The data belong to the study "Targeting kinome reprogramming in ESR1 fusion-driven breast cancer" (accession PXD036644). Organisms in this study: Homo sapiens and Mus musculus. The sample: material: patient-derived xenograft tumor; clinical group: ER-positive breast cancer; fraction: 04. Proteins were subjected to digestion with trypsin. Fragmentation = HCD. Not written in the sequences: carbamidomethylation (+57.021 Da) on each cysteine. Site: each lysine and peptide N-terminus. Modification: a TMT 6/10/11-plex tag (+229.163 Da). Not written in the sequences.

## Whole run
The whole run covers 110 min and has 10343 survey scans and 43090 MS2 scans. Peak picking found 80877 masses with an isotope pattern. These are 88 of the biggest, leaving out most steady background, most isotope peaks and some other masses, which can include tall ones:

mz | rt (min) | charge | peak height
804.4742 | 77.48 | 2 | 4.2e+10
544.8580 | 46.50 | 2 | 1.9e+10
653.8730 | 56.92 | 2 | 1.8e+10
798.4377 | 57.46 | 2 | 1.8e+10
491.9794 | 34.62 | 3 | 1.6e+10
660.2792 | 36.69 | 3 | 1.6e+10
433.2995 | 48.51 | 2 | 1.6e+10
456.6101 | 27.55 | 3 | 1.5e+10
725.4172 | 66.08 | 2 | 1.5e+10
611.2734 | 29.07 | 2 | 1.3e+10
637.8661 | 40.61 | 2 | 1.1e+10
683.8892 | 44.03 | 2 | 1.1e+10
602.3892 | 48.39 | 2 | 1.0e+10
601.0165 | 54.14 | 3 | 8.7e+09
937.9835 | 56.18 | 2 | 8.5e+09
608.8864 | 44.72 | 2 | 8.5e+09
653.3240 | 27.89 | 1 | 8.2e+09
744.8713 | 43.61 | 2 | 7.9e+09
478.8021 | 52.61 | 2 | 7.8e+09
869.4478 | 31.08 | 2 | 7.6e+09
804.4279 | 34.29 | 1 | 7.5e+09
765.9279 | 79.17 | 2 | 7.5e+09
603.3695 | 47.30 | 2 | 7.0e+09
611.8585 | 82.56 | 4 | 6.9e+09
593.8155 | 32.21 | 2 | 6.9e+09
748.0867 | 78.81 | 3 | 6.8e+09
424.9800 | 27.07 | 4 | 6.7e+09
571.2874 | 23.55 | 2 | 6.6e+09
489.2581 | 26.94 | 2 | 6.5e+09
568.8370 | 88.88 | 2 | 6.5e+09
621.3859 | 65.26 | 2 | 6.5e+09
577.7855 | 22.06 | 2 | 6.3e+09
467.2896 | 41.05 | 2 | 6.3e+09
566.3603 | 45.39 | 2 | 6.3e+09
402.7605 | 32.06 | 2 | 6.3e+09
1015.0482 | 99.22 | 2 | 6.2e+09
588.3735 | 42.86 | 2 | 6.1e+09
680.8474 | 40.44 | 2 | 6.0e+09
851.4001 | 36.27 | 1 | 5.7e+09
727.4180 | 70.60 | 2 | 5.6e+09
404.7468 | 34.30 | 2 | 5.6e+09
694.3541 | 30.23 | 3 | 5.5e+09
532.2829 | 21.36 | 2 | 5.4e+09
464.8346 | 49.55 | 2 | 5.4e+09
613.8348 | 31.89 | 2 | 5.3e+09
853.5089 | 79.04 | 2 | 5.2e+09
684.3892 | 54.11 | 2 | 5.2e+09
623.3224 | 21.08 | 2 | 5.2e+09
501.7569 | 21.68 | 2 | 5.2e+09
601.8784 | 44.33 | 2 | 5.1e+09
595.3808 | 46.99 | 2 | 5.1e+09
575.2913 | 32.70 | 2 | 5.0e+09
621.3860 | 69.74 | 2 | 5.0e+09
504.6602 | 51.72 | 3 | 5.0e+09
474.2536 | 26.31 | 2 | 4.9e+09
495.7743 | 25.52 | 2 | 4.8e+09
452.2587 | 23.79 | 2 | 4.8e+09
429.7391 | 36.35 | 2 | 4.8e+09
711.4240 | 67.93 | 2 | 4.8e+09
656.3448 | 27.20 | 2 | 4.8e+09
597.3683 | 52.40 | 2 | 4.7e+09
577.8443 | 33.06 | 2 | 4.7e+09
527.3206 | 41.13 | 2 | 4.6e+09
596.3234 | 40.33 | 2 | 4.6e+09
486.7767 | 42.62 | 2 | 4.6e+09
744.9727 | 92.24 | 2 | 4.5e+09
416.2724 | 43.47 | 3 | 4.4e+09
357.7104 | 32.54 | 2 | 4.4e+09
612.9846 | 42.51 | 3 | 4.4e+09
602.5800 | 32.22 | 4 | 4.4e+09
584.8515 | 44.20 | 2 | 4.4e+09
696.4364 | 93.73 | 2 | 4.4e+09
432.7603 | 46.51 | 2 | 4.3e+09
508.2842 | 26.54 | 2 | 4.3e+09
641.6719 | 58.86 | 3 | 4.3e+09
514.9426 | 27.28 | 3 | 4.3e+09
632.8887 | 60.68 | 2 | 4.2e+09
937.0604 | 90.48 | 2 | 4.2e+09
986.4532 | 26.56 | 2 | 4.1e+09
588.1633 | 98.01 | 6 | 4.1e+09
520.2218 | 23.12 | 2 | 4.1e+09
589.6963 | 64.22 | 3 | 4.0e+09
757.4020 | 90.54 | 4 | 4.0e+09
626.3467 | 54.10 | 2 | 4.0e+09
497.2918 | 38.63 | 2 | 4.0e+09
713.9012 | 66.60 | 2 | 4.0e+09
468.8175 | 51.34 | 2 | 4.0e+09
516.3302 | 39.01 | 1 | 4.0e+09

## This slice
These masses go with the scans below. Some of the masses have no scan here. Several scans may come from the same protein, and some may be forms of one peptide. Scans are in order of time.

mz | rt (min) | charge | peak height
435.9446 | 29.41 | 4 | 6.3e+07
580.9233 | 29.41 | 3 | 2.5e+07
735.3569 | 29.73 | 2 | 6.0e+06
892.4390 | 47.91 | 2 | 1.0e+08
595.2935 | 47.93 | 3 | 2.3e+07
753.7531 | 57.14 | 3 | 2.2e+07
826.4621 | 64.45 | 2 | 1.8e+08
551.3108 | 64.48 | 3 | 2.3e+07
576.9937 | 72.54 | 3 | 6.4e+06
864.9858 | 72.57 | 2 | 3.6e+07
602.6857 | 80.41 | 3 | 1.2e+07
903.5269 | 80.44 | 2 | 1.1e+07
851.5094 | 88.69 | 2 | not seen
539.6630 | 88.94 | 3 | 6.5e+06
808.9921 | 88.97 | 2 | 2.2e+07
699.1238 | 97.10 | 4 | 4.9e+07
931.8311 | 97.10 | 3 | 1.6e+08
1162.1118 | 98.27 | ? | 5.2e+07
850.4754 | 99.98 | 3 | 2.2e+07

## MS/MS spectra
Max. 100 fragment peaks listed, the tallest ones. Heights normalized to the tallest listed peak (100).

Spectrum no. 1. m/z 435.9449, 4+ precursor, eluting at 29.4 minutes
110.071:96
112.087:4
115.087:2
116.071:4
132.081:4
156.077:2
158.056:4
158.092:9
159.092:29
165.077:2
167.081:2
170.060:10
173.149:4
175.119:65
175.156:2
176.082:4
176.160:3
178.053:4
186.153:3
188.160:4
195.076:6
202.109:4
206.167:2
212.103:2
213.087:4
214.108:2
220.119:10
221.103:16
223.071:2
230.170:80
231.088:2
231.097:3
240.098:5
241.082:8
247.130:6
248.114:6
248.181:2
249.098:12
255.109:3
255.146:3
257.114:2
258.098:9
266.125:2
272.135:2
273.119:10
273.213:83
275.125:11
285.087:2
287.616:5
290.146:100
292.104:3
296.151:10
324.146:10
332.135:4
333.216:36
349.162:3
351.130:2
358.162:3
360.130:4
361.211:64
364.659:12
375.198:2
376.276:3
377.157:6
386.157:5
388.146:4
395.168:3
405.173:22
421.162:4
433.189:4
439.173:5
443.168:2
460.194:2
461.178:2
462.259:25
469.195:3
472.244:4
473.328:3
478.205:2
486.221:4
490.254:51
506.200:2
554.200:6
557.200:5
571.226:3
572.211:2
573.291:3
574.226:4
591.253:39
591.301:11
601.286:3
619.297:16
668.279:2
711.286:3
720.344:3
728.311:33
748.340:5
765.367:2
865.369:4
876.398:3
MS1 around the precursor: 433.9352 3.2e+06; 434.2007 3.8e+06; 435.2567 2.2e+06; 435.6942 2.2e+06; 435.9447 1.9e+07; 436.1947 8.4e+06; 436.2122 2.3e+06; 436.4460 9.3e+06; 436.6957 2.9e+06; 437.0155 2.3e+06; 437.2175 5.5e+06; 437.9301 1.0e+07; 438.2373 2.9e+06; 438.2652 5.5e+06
Candidate: MEEEQHHWDDR - 99%
Protein: Zinc finger RNA-binding protein (ZFR, Q96KR1, Homo sapiens)
Matched peaks: 110.071 = H immonium; 112.087 = R-17 immonium; 158.092 = y1-17; 159.092 = W immonium; 175.119 = y1; 230.170 = whole tag; 247.130 = internal HH-28; 266.125 = internal QH; 272.135 = y2-18; 273.119 = y2-17; 275.125 = internal HH; 287.616 = y4-17^2; 290.146 = y2; 296.151 = internal HW-28; 324.146 = internal HW; 333.216 = a1; 361.211 = b1; 364.659 = y5^2; 377.157 = internal EQH-18; 388.146 = y3-17; 395.168 = internal EQH; 405.173 = y3; 433.189 = y6^2; 439.173 = internal HWD; 462.259 = a2; 472.244 = b2-18; 490.254 = b2; 554.200 = internal HWDD; 574.226 = y4-17; 591.253 = y4; 591.301 = a3; 601.286 = b3-18; 619.297 = b3; 711.286 = y5-17; 720.344 = a4; 728.311 = y5; 748.340 = b4; 865.369 = y6; 876.398 = b5

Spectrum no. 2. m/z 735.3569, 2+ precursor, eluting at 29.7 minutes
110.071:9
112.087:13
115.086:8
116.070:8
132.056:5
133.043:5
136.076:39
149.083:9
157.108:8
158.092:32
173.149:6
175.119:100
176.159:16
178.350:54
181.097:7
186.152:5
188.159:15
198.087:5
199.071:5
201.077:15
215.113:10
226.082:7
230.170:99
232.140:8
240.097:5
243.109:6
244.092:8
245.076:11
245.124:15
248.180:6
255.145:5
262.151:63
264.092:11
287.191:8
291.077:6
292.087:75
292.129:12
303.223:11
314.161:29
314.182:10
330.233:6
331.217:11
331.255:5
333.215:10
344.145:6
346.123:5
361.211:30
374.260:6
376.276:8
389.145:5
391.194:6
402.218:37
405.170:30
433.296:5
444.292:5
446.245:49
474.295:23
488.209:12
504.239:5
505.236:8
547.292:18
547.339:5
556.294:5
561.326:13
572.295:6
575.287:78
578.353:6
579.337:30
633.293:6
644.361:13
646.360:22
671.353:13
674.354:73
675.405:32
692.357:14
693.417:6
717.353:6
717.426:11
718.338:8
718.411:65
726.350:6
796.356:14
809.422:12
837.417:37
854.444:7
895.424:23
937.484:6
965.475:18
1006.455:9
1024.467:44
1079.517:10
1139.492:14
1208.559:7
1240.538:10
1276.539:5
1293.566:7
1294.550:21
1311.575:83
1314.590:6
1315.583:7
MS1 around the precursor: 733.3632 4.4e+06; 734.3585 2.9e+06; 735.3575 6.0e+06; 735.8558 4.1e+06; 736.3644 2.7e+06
Candidate: TDEVYQNESR - 99%
Protein: Myoferlin (MYOF, Q9NZM1, Homo sapiens)
Matched peaks: 112.087 = R-17 immonium; 136.076 = Y immonium; 157.108 = y1-18; 158.092 = y1-17; 175.119 = y1; 230.170 = whole tag; 245.124 = y2-17; 262.151 = y2; 303.223 = a1; 331.217 = b1; 344.145 = internal DEV; 391.194 = y3; 446.245 = b2; 488.209 = y4-17; 505.236 = y4; 547.292 = a3; 575.287 = b3; 633.293 = y5; 646.360 = a4; 674.354 = b4; 726.350 = prec-18^2; 796.356 = y6; 809.422 = a5; 837.417 = b5; 895.424 = y7; 937.484 = a6; 965.475 = b6; 1006.455 = y8-18; 1024.467 = y8; 1079.517 = b7; 1139.492 = y9; 1208.559 = b8

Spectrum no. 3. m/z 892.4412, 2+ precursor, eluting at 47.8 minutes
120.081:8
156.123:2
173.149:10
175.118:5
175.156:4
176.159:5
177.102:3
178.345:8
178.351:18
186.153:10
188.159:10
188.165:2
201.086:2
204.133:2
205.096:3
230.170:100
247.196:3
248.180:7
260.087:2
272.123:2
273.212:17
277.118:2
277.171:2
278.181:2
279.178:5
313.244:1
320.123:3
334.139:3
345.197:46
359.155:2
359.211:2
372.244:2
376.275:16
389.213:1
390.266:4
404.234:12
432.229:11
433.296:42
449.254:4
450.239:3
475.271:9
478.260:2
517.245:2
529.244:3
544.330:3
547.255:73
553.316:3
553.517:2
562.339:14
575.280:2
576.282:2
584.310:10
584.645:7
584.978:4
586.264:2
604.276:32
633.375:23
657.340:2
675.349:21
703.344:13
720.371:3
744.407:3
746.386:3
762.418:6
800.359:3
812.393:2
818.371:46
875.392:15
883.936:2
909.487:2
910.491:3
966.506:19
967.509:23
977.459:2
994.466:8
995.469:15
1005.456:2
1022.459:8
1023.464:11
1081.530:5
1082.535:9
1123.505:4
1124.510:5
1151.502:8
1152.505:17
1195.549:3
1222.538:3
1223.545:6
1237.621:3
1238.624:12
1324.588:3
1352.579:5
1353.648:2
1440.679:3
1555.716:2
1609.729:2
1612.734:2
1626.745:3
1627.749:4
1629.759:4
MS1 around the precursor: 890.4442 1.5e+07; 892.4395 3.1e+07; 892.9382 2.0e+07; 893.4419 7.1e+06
Candidate: DSDGVDGFEAEGK - 99%
Protein: Zinc finger RNA-binding protein (ZFR, Q96KR1, Homo sapiens)
Matched peaks: 120.081 = F immonium; 177.102 = internal GF-28; 201.086 = internal EA; 205.096 = internal GF; 230.170 = whole tag; 260.087 = internal SDG; 272.123 = internal DGV; 277.118 = internal FE; 320.123 = internal DGF; 334.139 = internal GFE; 345.197 = b1; 359.155 = internal SDGV; 376.275 = y1; 404.234 = a2; 432.229 = b2; 433.296 = y2; 529.244 = b3-18; 544.330 = y3-18; 547.255 = b3; 562.339 = y3; 576.282 = a4; 586.264 = b4-18; 604.276 = b4; 633.375 = y4; 675.349 = a5; 703.344 = b5; 744.407 = y5-18; 762.418 = y5; 800.359 = b6-18; 818.371 = b6; 875.392 = b7; 909.487 = y6; 966.506 = y7; 994.466 = a8; 1022.459 = b8; 1081.530 = y8; 1123.505 = a9; 1124.510 = a9 iso1; 1151.502 = b9; 1222.538 = b10; 1237.621 = y10

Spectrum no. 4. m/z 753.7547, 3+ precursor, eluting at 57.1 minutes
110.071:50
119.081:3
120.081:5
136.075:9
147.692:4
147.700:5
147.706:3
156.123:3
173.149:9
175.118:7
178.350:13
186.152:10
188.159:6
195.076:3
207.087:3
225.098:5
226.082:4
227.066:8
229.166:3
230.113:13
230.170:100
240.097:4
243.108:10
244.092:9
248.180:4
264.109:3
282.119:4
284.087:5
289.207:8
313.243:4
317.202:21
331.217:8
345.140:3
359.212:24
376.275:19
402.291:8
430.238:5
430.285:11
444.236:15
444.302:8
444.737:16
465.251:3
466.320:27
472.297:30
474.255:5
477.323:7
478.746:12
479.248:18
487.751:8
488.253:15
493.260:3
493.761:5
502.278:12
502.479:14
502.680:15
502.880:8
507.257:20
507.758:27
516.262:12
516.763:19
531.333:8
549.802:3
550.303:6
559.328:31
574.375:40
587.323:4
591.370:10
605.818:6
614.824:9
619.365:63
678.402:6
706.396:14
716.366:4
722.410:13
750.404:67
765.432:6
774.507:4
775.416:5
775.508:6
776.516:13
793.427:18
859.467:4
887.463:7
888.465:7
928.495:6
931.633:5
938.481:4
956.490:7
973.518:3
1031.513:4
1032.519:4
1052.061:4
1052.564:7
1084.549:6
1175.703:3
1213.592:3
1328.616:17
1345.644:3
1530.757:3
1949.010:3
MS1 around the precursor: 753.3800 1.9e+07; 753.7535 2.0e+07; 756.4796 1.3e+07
Candidate: SLEFSYQEDKPTK - 99%
Protein: Peroxidasin homolog (PXDN, Q92626, Homo sapiens)
Matched peaks: 120.081 = F immonium; 136.075 = Y immonium; 230.170 = whole tag; 289.207 = a1; 317.202 = b1; 376.275 = y1; 402.291 = a2; 430.285 = b2; 466.320 = y4^2; 477.323 = y2; 531.333 = a3; 559.328 = b3; 574.375 = y3; 678.402 = a4; 706.396 = b4; 765.432 = a5; 775.416 = b5-18; 793.427 = b5; 928.495 = a6; 931.633 = y4; 938.481 = b6-18; 956.490 = b6; 1084.549 = b7; 1175.703 = y6; 1213.592 = b8; 1328.616 = b9

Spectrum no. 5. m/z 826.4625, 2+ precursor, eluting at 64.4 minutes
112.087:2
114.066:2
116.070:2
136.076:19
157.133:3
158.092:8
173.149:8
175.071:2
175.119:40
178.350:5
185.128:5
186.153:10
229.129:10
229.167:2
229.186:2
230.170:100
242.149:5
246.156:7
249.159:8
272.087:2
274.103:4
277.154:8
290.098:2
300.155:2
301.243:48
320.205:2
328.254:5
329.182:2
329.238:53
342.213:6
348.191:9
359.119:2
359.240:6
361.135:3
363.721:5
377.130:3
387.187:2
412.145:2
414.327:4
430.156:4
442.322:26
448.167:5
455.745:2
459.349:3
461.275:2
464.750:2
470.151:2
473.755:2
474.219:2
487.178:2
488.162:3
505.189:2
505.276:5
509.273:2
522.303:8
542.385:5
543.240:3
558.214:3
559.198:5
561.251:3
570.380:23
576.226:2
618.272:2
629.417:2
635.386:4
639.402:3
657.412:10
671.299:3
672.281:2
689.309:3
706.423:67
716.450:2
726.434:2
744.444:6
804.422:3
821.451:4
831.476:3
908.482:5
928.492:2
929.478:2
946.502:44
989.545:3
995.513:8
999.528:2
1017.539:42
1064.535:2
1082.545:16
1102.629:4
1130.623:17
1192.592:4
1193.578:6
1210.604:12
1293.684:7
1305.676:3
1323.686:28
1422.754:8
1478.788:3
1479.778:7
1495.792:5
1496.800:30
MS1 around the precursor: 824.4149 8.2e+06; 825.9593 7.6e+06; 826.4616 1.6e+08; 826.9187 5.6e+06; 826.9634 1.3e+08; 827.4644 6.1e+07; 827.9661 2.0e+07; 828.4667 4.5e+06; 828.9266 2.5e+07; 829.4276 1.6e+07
Candidate: VLQSSSDAIYLAR - 99%
Protein: 3-ketoacyl-CoA thiolase, mitochondrial (ACAA2, P42765, Homo sapiens)
Matched peaks: 112.087 = R-17 immonium; 136.076 = Y immonium; 157.133 = internal AI-28; 158.092 = y1-17; 175.071 = internal SS; 175.119 = y1; 185.128 = internal AI; 229.129 = y2-17; 230.170 = whole tag; 242.149 = internal LQ; 246.156 = y2; 249.159 = internal IY-28; 272.087 = internal SSD-18; 274.103 = internal SDA; 277.154 = internal IY; 290.098 = internal SSD; 300.155 = internal DAI; 301.243 = a1; 329.182 = internal LQS; 329.238 = b1; 342.213 = y3-17; 348.191 = internal AIY; 359.240 = y3; 361.135 = internal SSDA; 377.130 = internal SSSD; 387.187 = internal SDAI; 414.327 = a2; 442.322 = b2; 461.275 = internal AIYL; 505.276 = y4-17; 522.303 = y4; 542.385 = a3; 570.380 = b3; 629.417 = a4; 635.386 = y5; 639.402 = b4-18; 657.412 = b4; 706.423 = y6; 716.450 = a5; 726.434 = b5-18; 744.444 = b5; 804.422 = y7-17; 821.451 = y7; 831.476 = b6; 908.482 = y8; 928.492 = b7-18; 929.478 = b7-17; 946.502 = b7; 989.545 = a8; 995.513 = y9; 999.528 = b8-18; 1017.539 = b8; 1064.535 = y10-18; 1082.545 = y10; 1102.629 = a9; 1130.623 = b9; 1192.592 = y11-18; 1193.578 = y11-17; 1210.604 = y11; 1293.684 = b10; 1305.676 = y12-18; 1323.686 = y12

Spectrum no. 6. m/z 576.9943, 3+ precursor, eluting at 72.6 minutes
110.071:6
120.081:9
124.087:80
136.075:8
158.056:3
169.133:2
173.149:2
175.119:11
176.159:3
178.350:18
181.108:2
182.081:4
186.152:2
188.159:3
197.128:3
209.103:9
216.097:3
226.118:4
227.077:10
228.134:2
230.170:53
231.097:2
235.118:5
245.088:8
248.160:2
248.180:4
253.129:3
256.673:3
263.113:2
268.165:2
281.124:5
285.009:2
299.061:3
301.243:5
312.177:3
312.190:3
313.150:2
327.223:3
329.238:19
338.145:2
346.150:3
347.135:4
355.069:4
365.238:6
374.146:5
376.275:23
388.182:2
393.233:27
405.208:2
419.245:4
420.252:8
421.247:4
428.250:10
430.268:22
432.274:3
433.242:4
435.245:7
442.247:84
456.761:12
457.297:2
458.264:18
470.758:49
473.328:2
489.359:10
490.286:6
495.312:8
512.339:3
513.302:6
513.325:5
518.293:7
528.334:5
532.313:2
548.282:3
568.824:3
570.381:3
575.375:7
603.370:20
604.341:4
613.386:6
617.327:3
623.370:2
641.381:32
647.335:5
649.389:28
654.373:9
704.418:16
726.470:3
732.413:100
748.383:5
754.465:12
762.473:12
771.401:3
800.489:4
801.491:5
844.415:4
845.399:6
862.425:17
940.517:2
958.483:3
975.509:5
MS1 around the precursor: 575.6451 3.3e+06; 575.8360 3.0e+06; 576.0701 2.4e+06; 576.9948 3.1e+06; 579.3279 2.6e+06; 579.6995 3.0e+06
Candidate: VPSQLLNTELTER - 99%
Protein: Peroxidasin homolog (PXDN, Q92626, Homo sapiens)
Matched peaks: 175.119 = y1; 230.170 = whole tag; 301.243 = a1; 329.238 = b1; 388.182 = y3-17; 405.208 = y3; 495.312 = b3-18; 513.325 = b3; 518.293 = y4; 613.386 = a4; 623.370 = b4-18; 641.381 = b4; 647.335 = y5; 726.470 = a5; 748.383 = y6; 754.465 = b5; 844.415 = y7-18; 845.399 = y7-17; 862.425 = y7; 958.483 = y8-17; 975.509 = y8

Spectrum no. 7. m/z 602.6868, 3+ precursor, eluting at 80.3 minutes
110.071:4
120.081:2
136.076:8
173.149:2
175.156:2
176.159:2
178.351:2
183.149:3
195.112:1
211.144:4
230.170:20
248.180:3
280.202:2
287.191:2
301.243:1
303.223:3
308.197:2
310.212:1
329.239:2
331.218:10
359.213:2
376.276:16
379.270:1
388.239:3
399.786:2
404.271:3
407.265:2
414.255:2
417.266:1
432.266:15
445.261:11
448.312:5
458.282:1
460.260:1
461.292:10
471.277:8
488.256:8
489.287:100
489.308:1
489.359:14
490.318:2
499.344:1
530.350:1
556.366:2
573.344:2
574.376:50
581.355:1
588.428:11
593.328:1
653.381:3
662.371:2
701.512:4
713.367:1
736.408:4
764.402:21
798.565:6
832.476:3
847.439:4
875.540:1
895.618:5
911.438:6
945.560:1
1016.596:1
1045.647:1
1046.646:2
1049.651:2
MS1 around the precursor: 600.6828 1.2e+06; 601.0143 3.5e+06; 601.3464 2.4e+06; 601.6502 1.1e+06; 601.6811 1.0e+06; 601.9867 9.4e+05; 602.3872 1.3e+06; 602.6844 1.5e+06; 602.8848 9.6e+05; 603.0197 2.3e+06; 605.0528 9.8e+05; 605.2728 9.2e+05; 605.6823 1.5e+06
Candidate: EELYM[Oxidation]PPLVIK - 99%
Protein: Myoferlin (MYOF, Q9NZM1, Homo sapiens)
Matched peaks: 136.076 = Y immonium; 230.170 = whole tag; 308.197 = internal PPL; 310.212 = internal PLV; 331.218 = a1; 359.213 = b1; 376.276 = y1; 399.786 = y5^2; 407.265 = internal PPLV; 448.312 = y6^2; 460.260 = a2; 488.256 = b2; 489.359 = y2; 573.344 = a3; 581.355 = prec-64^3; 588.428 = y3; 701.512 = y4; 736.408 = a4; 764.402 = b4; 798.565 = y5; 847.439 = b5-64; 895.618 = y6; 911.438 = b5

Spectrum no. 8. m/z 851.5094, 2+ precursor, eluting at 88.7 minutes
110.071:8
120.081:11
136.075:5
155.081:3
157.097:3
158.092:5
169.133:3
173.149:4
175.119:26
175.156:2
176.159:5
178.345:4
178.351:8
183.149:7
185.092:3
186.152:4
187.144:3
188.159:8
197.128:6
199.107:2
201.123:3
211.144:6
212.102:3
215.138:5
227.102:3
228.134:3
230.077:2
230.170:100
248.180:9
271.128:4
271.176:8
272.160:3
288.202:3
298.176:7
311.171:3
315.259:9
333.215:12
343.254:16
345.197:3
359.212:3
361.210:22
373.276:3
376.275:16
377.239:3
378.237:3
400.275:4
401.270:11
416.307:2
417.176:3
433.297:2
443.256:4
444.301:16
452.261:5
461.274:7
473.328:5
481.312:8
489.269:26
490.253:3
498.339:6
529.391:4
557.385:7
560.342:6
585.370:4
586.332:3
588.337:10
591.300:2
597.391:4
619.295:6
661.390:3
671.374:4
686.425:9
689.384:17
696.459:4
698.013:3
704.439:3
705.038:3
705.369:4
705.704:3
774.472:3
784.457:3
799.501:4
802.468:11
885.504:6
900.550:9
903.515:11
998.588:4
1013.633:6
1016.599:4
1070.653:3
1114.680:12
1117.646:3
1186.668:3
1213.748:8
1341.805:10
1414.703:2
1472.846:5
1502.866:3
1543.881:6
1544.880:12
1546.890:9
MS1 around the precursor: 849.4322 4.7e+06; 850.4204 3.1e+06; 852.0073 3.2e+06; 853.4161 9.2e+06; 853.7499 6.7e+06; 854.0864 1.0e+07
Candidate: MQVTITLTSPIIR - 99%
Protein: Zinc finger RNA-binding protein (ZFR, Q96KR1, Homo sapiens)
Matched peaks: 158.092 = y1-17; 175.119 = y1; 230.170 = whole tag; 271.176 = y2-17; 288.202 = y2; 298.176 = internal SPI; 333.215 = a1; 361.210 = b1; 461.274 = a2; 481.312 = y4-17; 489.269 = b2; 498.339 = y4; 560.342 = a3; 585.370 = y5; 588.337 = b3; 661.390 = a4; 671.374 = b4-18; 686.425 = y6; 689.384 = b4; 774.472 = a5; 784.457 = b5-18; 799.501 = y7; 802.468 = b5; 885.504 = b6-18; 900.550 = y8; 903.515 = b6; 998.588 = b7-18; 1013.633 = y9; 1016.599 = b7; 1114.680 = y10; 1117.646 = b8; 1186.668 = b9-18; 1213.748 = y11; 1341.805 = y12

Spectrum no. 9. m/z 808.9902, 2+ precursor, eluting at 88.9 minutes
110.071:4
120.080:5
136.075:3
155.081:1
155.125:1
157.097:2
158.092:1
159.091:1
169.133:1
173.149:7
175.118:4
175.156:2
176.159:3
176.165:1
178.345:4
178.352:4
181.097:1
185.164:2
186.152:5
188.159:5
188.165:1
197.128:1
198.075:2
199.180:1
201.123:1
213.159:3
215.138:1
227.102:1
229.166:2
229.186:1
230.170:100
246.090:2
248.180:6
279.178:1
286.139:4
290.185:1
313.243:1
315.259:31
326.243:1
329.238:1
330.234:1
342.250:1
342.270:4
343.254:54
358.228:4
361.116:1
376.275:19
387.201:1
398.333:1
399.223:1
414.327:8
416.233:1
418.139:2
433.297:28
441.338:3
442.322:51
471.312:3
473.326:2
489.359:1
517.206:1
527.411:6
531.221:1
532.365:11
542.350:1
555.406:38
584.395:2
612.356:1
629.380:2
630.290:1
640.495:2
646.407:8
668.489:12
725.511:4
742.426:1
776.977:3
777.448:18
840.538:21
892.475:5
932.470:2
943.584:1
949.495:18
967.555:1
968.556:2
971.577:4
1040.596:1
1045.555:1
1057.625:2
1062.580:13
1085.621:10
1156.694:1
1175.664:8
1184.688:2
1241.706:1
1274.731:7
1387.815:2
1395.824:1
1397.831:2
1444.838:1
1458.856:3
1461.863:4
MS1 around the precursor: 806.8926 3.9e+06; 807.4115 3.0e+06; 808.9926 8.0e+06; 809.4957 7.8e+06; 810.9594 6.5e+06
Candidate: IVLLGDMNVGK - 99%
Protein: Ras-related protein Rab-20 (RAB20, Q9NX57, Homo sapiens)
Matched peaks: 157.097 = internal VG; 185.164 = internal VL-28; 213.159 = internal VL; 230.170 = whole tag; 246.090 = internal MN; 286.139 = internal LGD; 315.259 = a1; 326.243 = internal VLL; 343.254 = b1; 361.116 = internal DMN; 376.275 = y1; 399.223 = internal LLGD; 414.327 = a2; 418.139 = internal GDMN; 433.297 = y2; 442.322 = b2; 527.411 = a3; 532.365 = y3; 555.406 = b3; 629.380 = y4-17; 640.495 = a4; 646.407 = y4; 668.489 = b4; 725.511 = b5; 777.448 = y5; 840.538 = b6; 892.475 = y6; 932.470 = y7-17; 943.584 = a7; 949.495 = y7; 971.577 = b7; 1045.555 = y8-17; 1057.625 = a8; 1062.580 = y8; 1085.621 = b8; 1156.694 = a9; 1175.664 = y9; 1184.688 = b9; 1241.706 = b10; 1274.731 = y10

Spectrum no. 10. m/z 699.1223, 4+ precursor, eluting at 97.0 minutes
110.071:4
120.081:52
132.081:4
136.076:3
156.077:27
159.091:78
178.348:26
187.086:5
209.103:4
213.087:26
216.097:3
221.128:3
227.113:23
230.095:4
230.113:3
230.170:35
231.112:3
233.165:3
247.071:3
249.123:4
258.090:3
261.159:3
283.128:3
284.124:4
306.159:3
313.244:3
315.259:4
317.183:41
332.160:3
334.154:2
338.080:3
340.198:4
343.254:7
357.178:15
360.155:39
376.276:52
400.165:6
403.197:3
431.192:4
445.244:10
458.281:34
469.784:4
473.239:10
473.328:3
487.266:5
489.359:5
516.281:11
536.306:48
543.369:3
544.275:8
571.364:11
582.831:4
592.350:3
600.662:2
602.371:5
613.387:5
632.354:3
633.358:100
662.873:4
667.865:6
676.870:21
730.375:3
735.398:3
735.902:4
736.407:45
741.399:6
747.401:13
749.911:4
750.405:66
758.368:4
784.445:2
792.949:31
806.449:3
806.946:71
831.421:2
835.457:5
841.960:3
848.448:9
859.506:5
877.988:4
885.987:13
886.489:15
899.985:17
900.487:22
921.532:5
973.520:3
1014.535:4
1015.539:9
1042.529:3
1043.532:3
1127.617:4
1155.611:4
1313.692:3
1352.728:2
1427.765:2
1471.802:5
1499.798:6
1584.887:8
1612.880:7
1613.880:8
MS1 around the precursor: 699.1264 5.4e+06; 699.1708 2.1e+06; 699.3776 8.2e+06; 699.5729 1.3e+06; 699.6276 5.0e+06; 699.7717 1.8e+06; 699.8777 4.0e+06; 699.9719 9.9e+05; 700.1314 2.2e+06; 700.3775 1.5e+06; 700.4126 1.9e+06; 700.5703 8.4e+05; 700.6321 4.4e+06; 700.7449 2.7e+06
Candidate: LDLPNRPETSFLWFTNPCK - 99%
Protein: Myoferlin (MYOF, Q9NZM1, Homo sapiens)
Matched peaks: 120.081 = F immonium; 159.091 = W immonium; 216.097 = internal TN; 221.128 = internal FT-28; 230.095 = internal PC-28; 230.170 = whole tag; 231.112 = internal FT-18; 233.165 = internal FL-28; 249.123 = internal FT; 258.090 = internal PC; 261.159 = internal FL; 306.159 = internal WF-28; 315.259 = a1; 317.183 = y3^2; 334.154 = internal WF; 343.254 = b1; 376.276 = y1; 458.281 = b2; 469.784 = b6^2; 536.306 = y2; 543.369 = a3; 571.364 = b3; 582.831 = b8^2; 633.358 = y3; 667.865 = b10-18^2; 676.870 = b10^2; 730.375 = y4-17; 741.399 = b11-18^2; 747.401 = y4; 750.405 = b11^2; 806.946 = b12^2; 831.421 = y5-17; 848.448 = y5; 899.985 = b13^2; 900.487 = b13^2 iso1; 921.532 = b6-17; 973.520 = b14^2; 1015.539 = b15-17^2; 1352.728 = b10; 1471.802 = a11; 1499.798 = b11; 1584.887 = a12; 1612.880 = b12; 1613.880 = b12 iso1

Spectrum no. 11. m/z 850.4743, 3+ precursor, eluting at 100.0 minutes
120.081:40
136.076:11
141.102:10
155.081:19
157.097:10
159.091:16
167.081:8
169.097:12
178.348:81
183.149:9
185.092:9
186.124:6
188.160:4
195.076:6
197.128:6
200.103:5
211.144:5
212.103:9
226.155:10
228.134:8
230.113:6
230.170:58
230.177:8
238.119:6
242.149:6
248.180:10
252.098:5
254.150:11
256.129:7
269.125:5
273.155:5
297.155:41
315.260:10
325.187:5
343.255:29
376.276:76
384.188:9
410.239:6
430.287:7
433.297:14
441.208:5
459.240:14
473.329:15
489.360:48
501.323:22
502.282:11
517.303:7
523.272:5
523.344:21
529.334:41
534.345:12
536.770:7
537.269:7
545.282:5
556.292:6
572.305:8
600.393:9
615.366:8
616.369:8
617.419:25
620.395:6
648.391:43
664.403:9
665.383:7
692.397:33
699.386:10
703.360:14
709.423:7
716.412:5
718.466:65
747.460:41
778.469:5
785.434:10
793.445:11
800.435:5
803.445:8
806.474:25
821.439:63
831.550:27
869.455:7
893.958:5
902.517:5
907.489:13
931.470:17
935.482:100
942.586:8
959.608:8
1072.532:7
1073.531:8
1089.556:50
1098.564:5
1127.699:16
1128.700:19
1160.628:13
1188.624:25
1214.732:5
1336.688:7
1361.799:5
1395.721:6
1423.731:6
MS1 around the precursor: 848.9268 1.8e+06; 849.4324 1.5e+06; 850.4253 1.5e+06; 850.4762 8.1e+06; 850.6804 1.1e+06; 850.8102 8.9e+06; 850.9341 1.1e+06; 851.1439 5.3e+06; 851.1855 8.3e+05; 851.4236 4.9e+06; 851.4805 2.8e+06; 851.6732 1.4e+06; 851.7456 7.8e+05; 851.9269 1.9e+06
Candidate: LWYENPGVFSPAQLTQIK - 60% or LWYENPGVFSPAQLTQLK - 40%
Mass alone cannot separate the I and L versions.
Protein: Peroxidasin homolog (PXDN, Q92626, Homo sapiens)
Matched peaks (first sequence): 120.081 = F immonium; 136.076 = Y immonium; 141.102 = internal PA-28; 155.081 = internal PG; 157.097 = internal GV; 159.091 = W immonium; 167.081 = internal SP-18; 169.097 = internal PA; 185.092 = internal SP; 200.103 = internal AQ; 212.103 = internal NP; 230.113 = internal TQ; 230.170 = whole tag; 238.119 = internal SPA-18; 242.149 = internal QL; 254.150 = internal PGV; 256.129 = internal SPA; 269.125 = internal NPG; 297.155 = internal PAQ; 315.260 = a1; 343.255 = b1; 376.276 = y1; 384.188 = internal SPAQ; 410.239 = internal PAQL; 489.360 = y2; 529.334 = b2; 600.393 = y3-17; 617.419 = y3; 664.403 = a3; 692.397 = b3; 718.466 = y4; 793.445 = a4; 821.439 = b4; 831.550 = y5; 907.489 = a5; 935.482 = b5; 942.586 = y6-17; 959.608 = y6; 1072.532 = b7-17; 1073.531 = b7-17 iso1; 1089.556 = b7; 1127.699 = y8; 1128.700 = y8 iso1; 1160.628 = a8; 1188.624 = b8; 1214.732 = y9; 1361.799 = y10

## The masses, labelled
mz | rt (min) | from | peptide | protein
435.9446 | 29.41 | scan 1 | MEEEQHHWDDR | ZFR
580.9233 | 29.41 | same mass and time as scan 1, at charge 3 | MEEEQHHWDDR | ZFR
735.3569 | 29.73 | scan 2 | TDEVYQNESR | MYOF
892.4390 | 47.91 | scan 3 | DSDGVDGFEAEGK | ZFR
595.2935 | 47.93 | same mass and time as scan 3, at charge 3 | DSDGVDGFEAEGK | ZFR
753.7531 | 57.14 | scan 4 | SLEFSYQEDKPTK | PXDN
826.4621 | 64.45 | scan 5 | VLQSSSDAIYLAR | ACAA2
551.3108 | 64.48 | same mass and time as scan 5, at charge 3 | VLQSSSDAIYLAR | ACAA2
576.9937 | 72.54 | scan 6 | VPSQLLNTELTER | PXDN
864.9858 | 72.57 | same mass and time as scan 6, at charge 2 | VPSQLLNTELTER | PXDN
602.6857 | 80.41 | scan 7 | EELYM[Oxidation]PPLVIK | MYOF
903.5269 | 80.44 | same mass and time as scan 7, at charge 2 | EELYM[Oxidation]PPLVIK | MYOF
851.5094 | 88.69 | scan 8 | MQVTITLTSPIIR | ZFR
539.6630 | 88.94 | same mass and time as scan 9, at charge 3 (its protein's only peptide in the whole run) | IVLLGDMNVGK | RAB20 (rests on one peptide)
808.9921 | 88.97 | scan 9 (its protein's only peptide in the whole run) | IVLLGDMNVGK | RAB20 (rests on one peptide)
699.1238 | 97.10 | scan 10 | LDLPNRPETSFLWFTNPCK | MYOF
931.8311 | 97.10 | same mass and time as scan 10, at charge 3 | LDLPNRPETSFLWFTNPCK | MYOF
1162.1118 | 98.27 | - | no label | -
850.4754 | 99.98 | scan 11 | LWYENPGVFSPAQLTQIK (I or L uncertain) | PXDN

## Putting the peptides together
- Scans 1, 3 and 8: 3 peptides of Zinc finger RNA-binding protein (ZFR, Q96KR1, Homo sapiens). These scans cover residues 671-681, 861-873 and 1053-1065 of its 1074 residues.
- Scans 2, 7 and 10: 3 peptides of Myoferlin (MYOF, Q9NZM1, Homo sapiens). These scans cover residues 931-940, 1366-1376 and 1996-2014 of its 2061 residues.
- Scans 4, 6 and 11: 3 peptides of Peroxidasin homolog (PXDN, Q92626, Homo sapiens). These scans cover residues 1130-1142, 1249-1266 and 1337-1349 of its 1479 residues.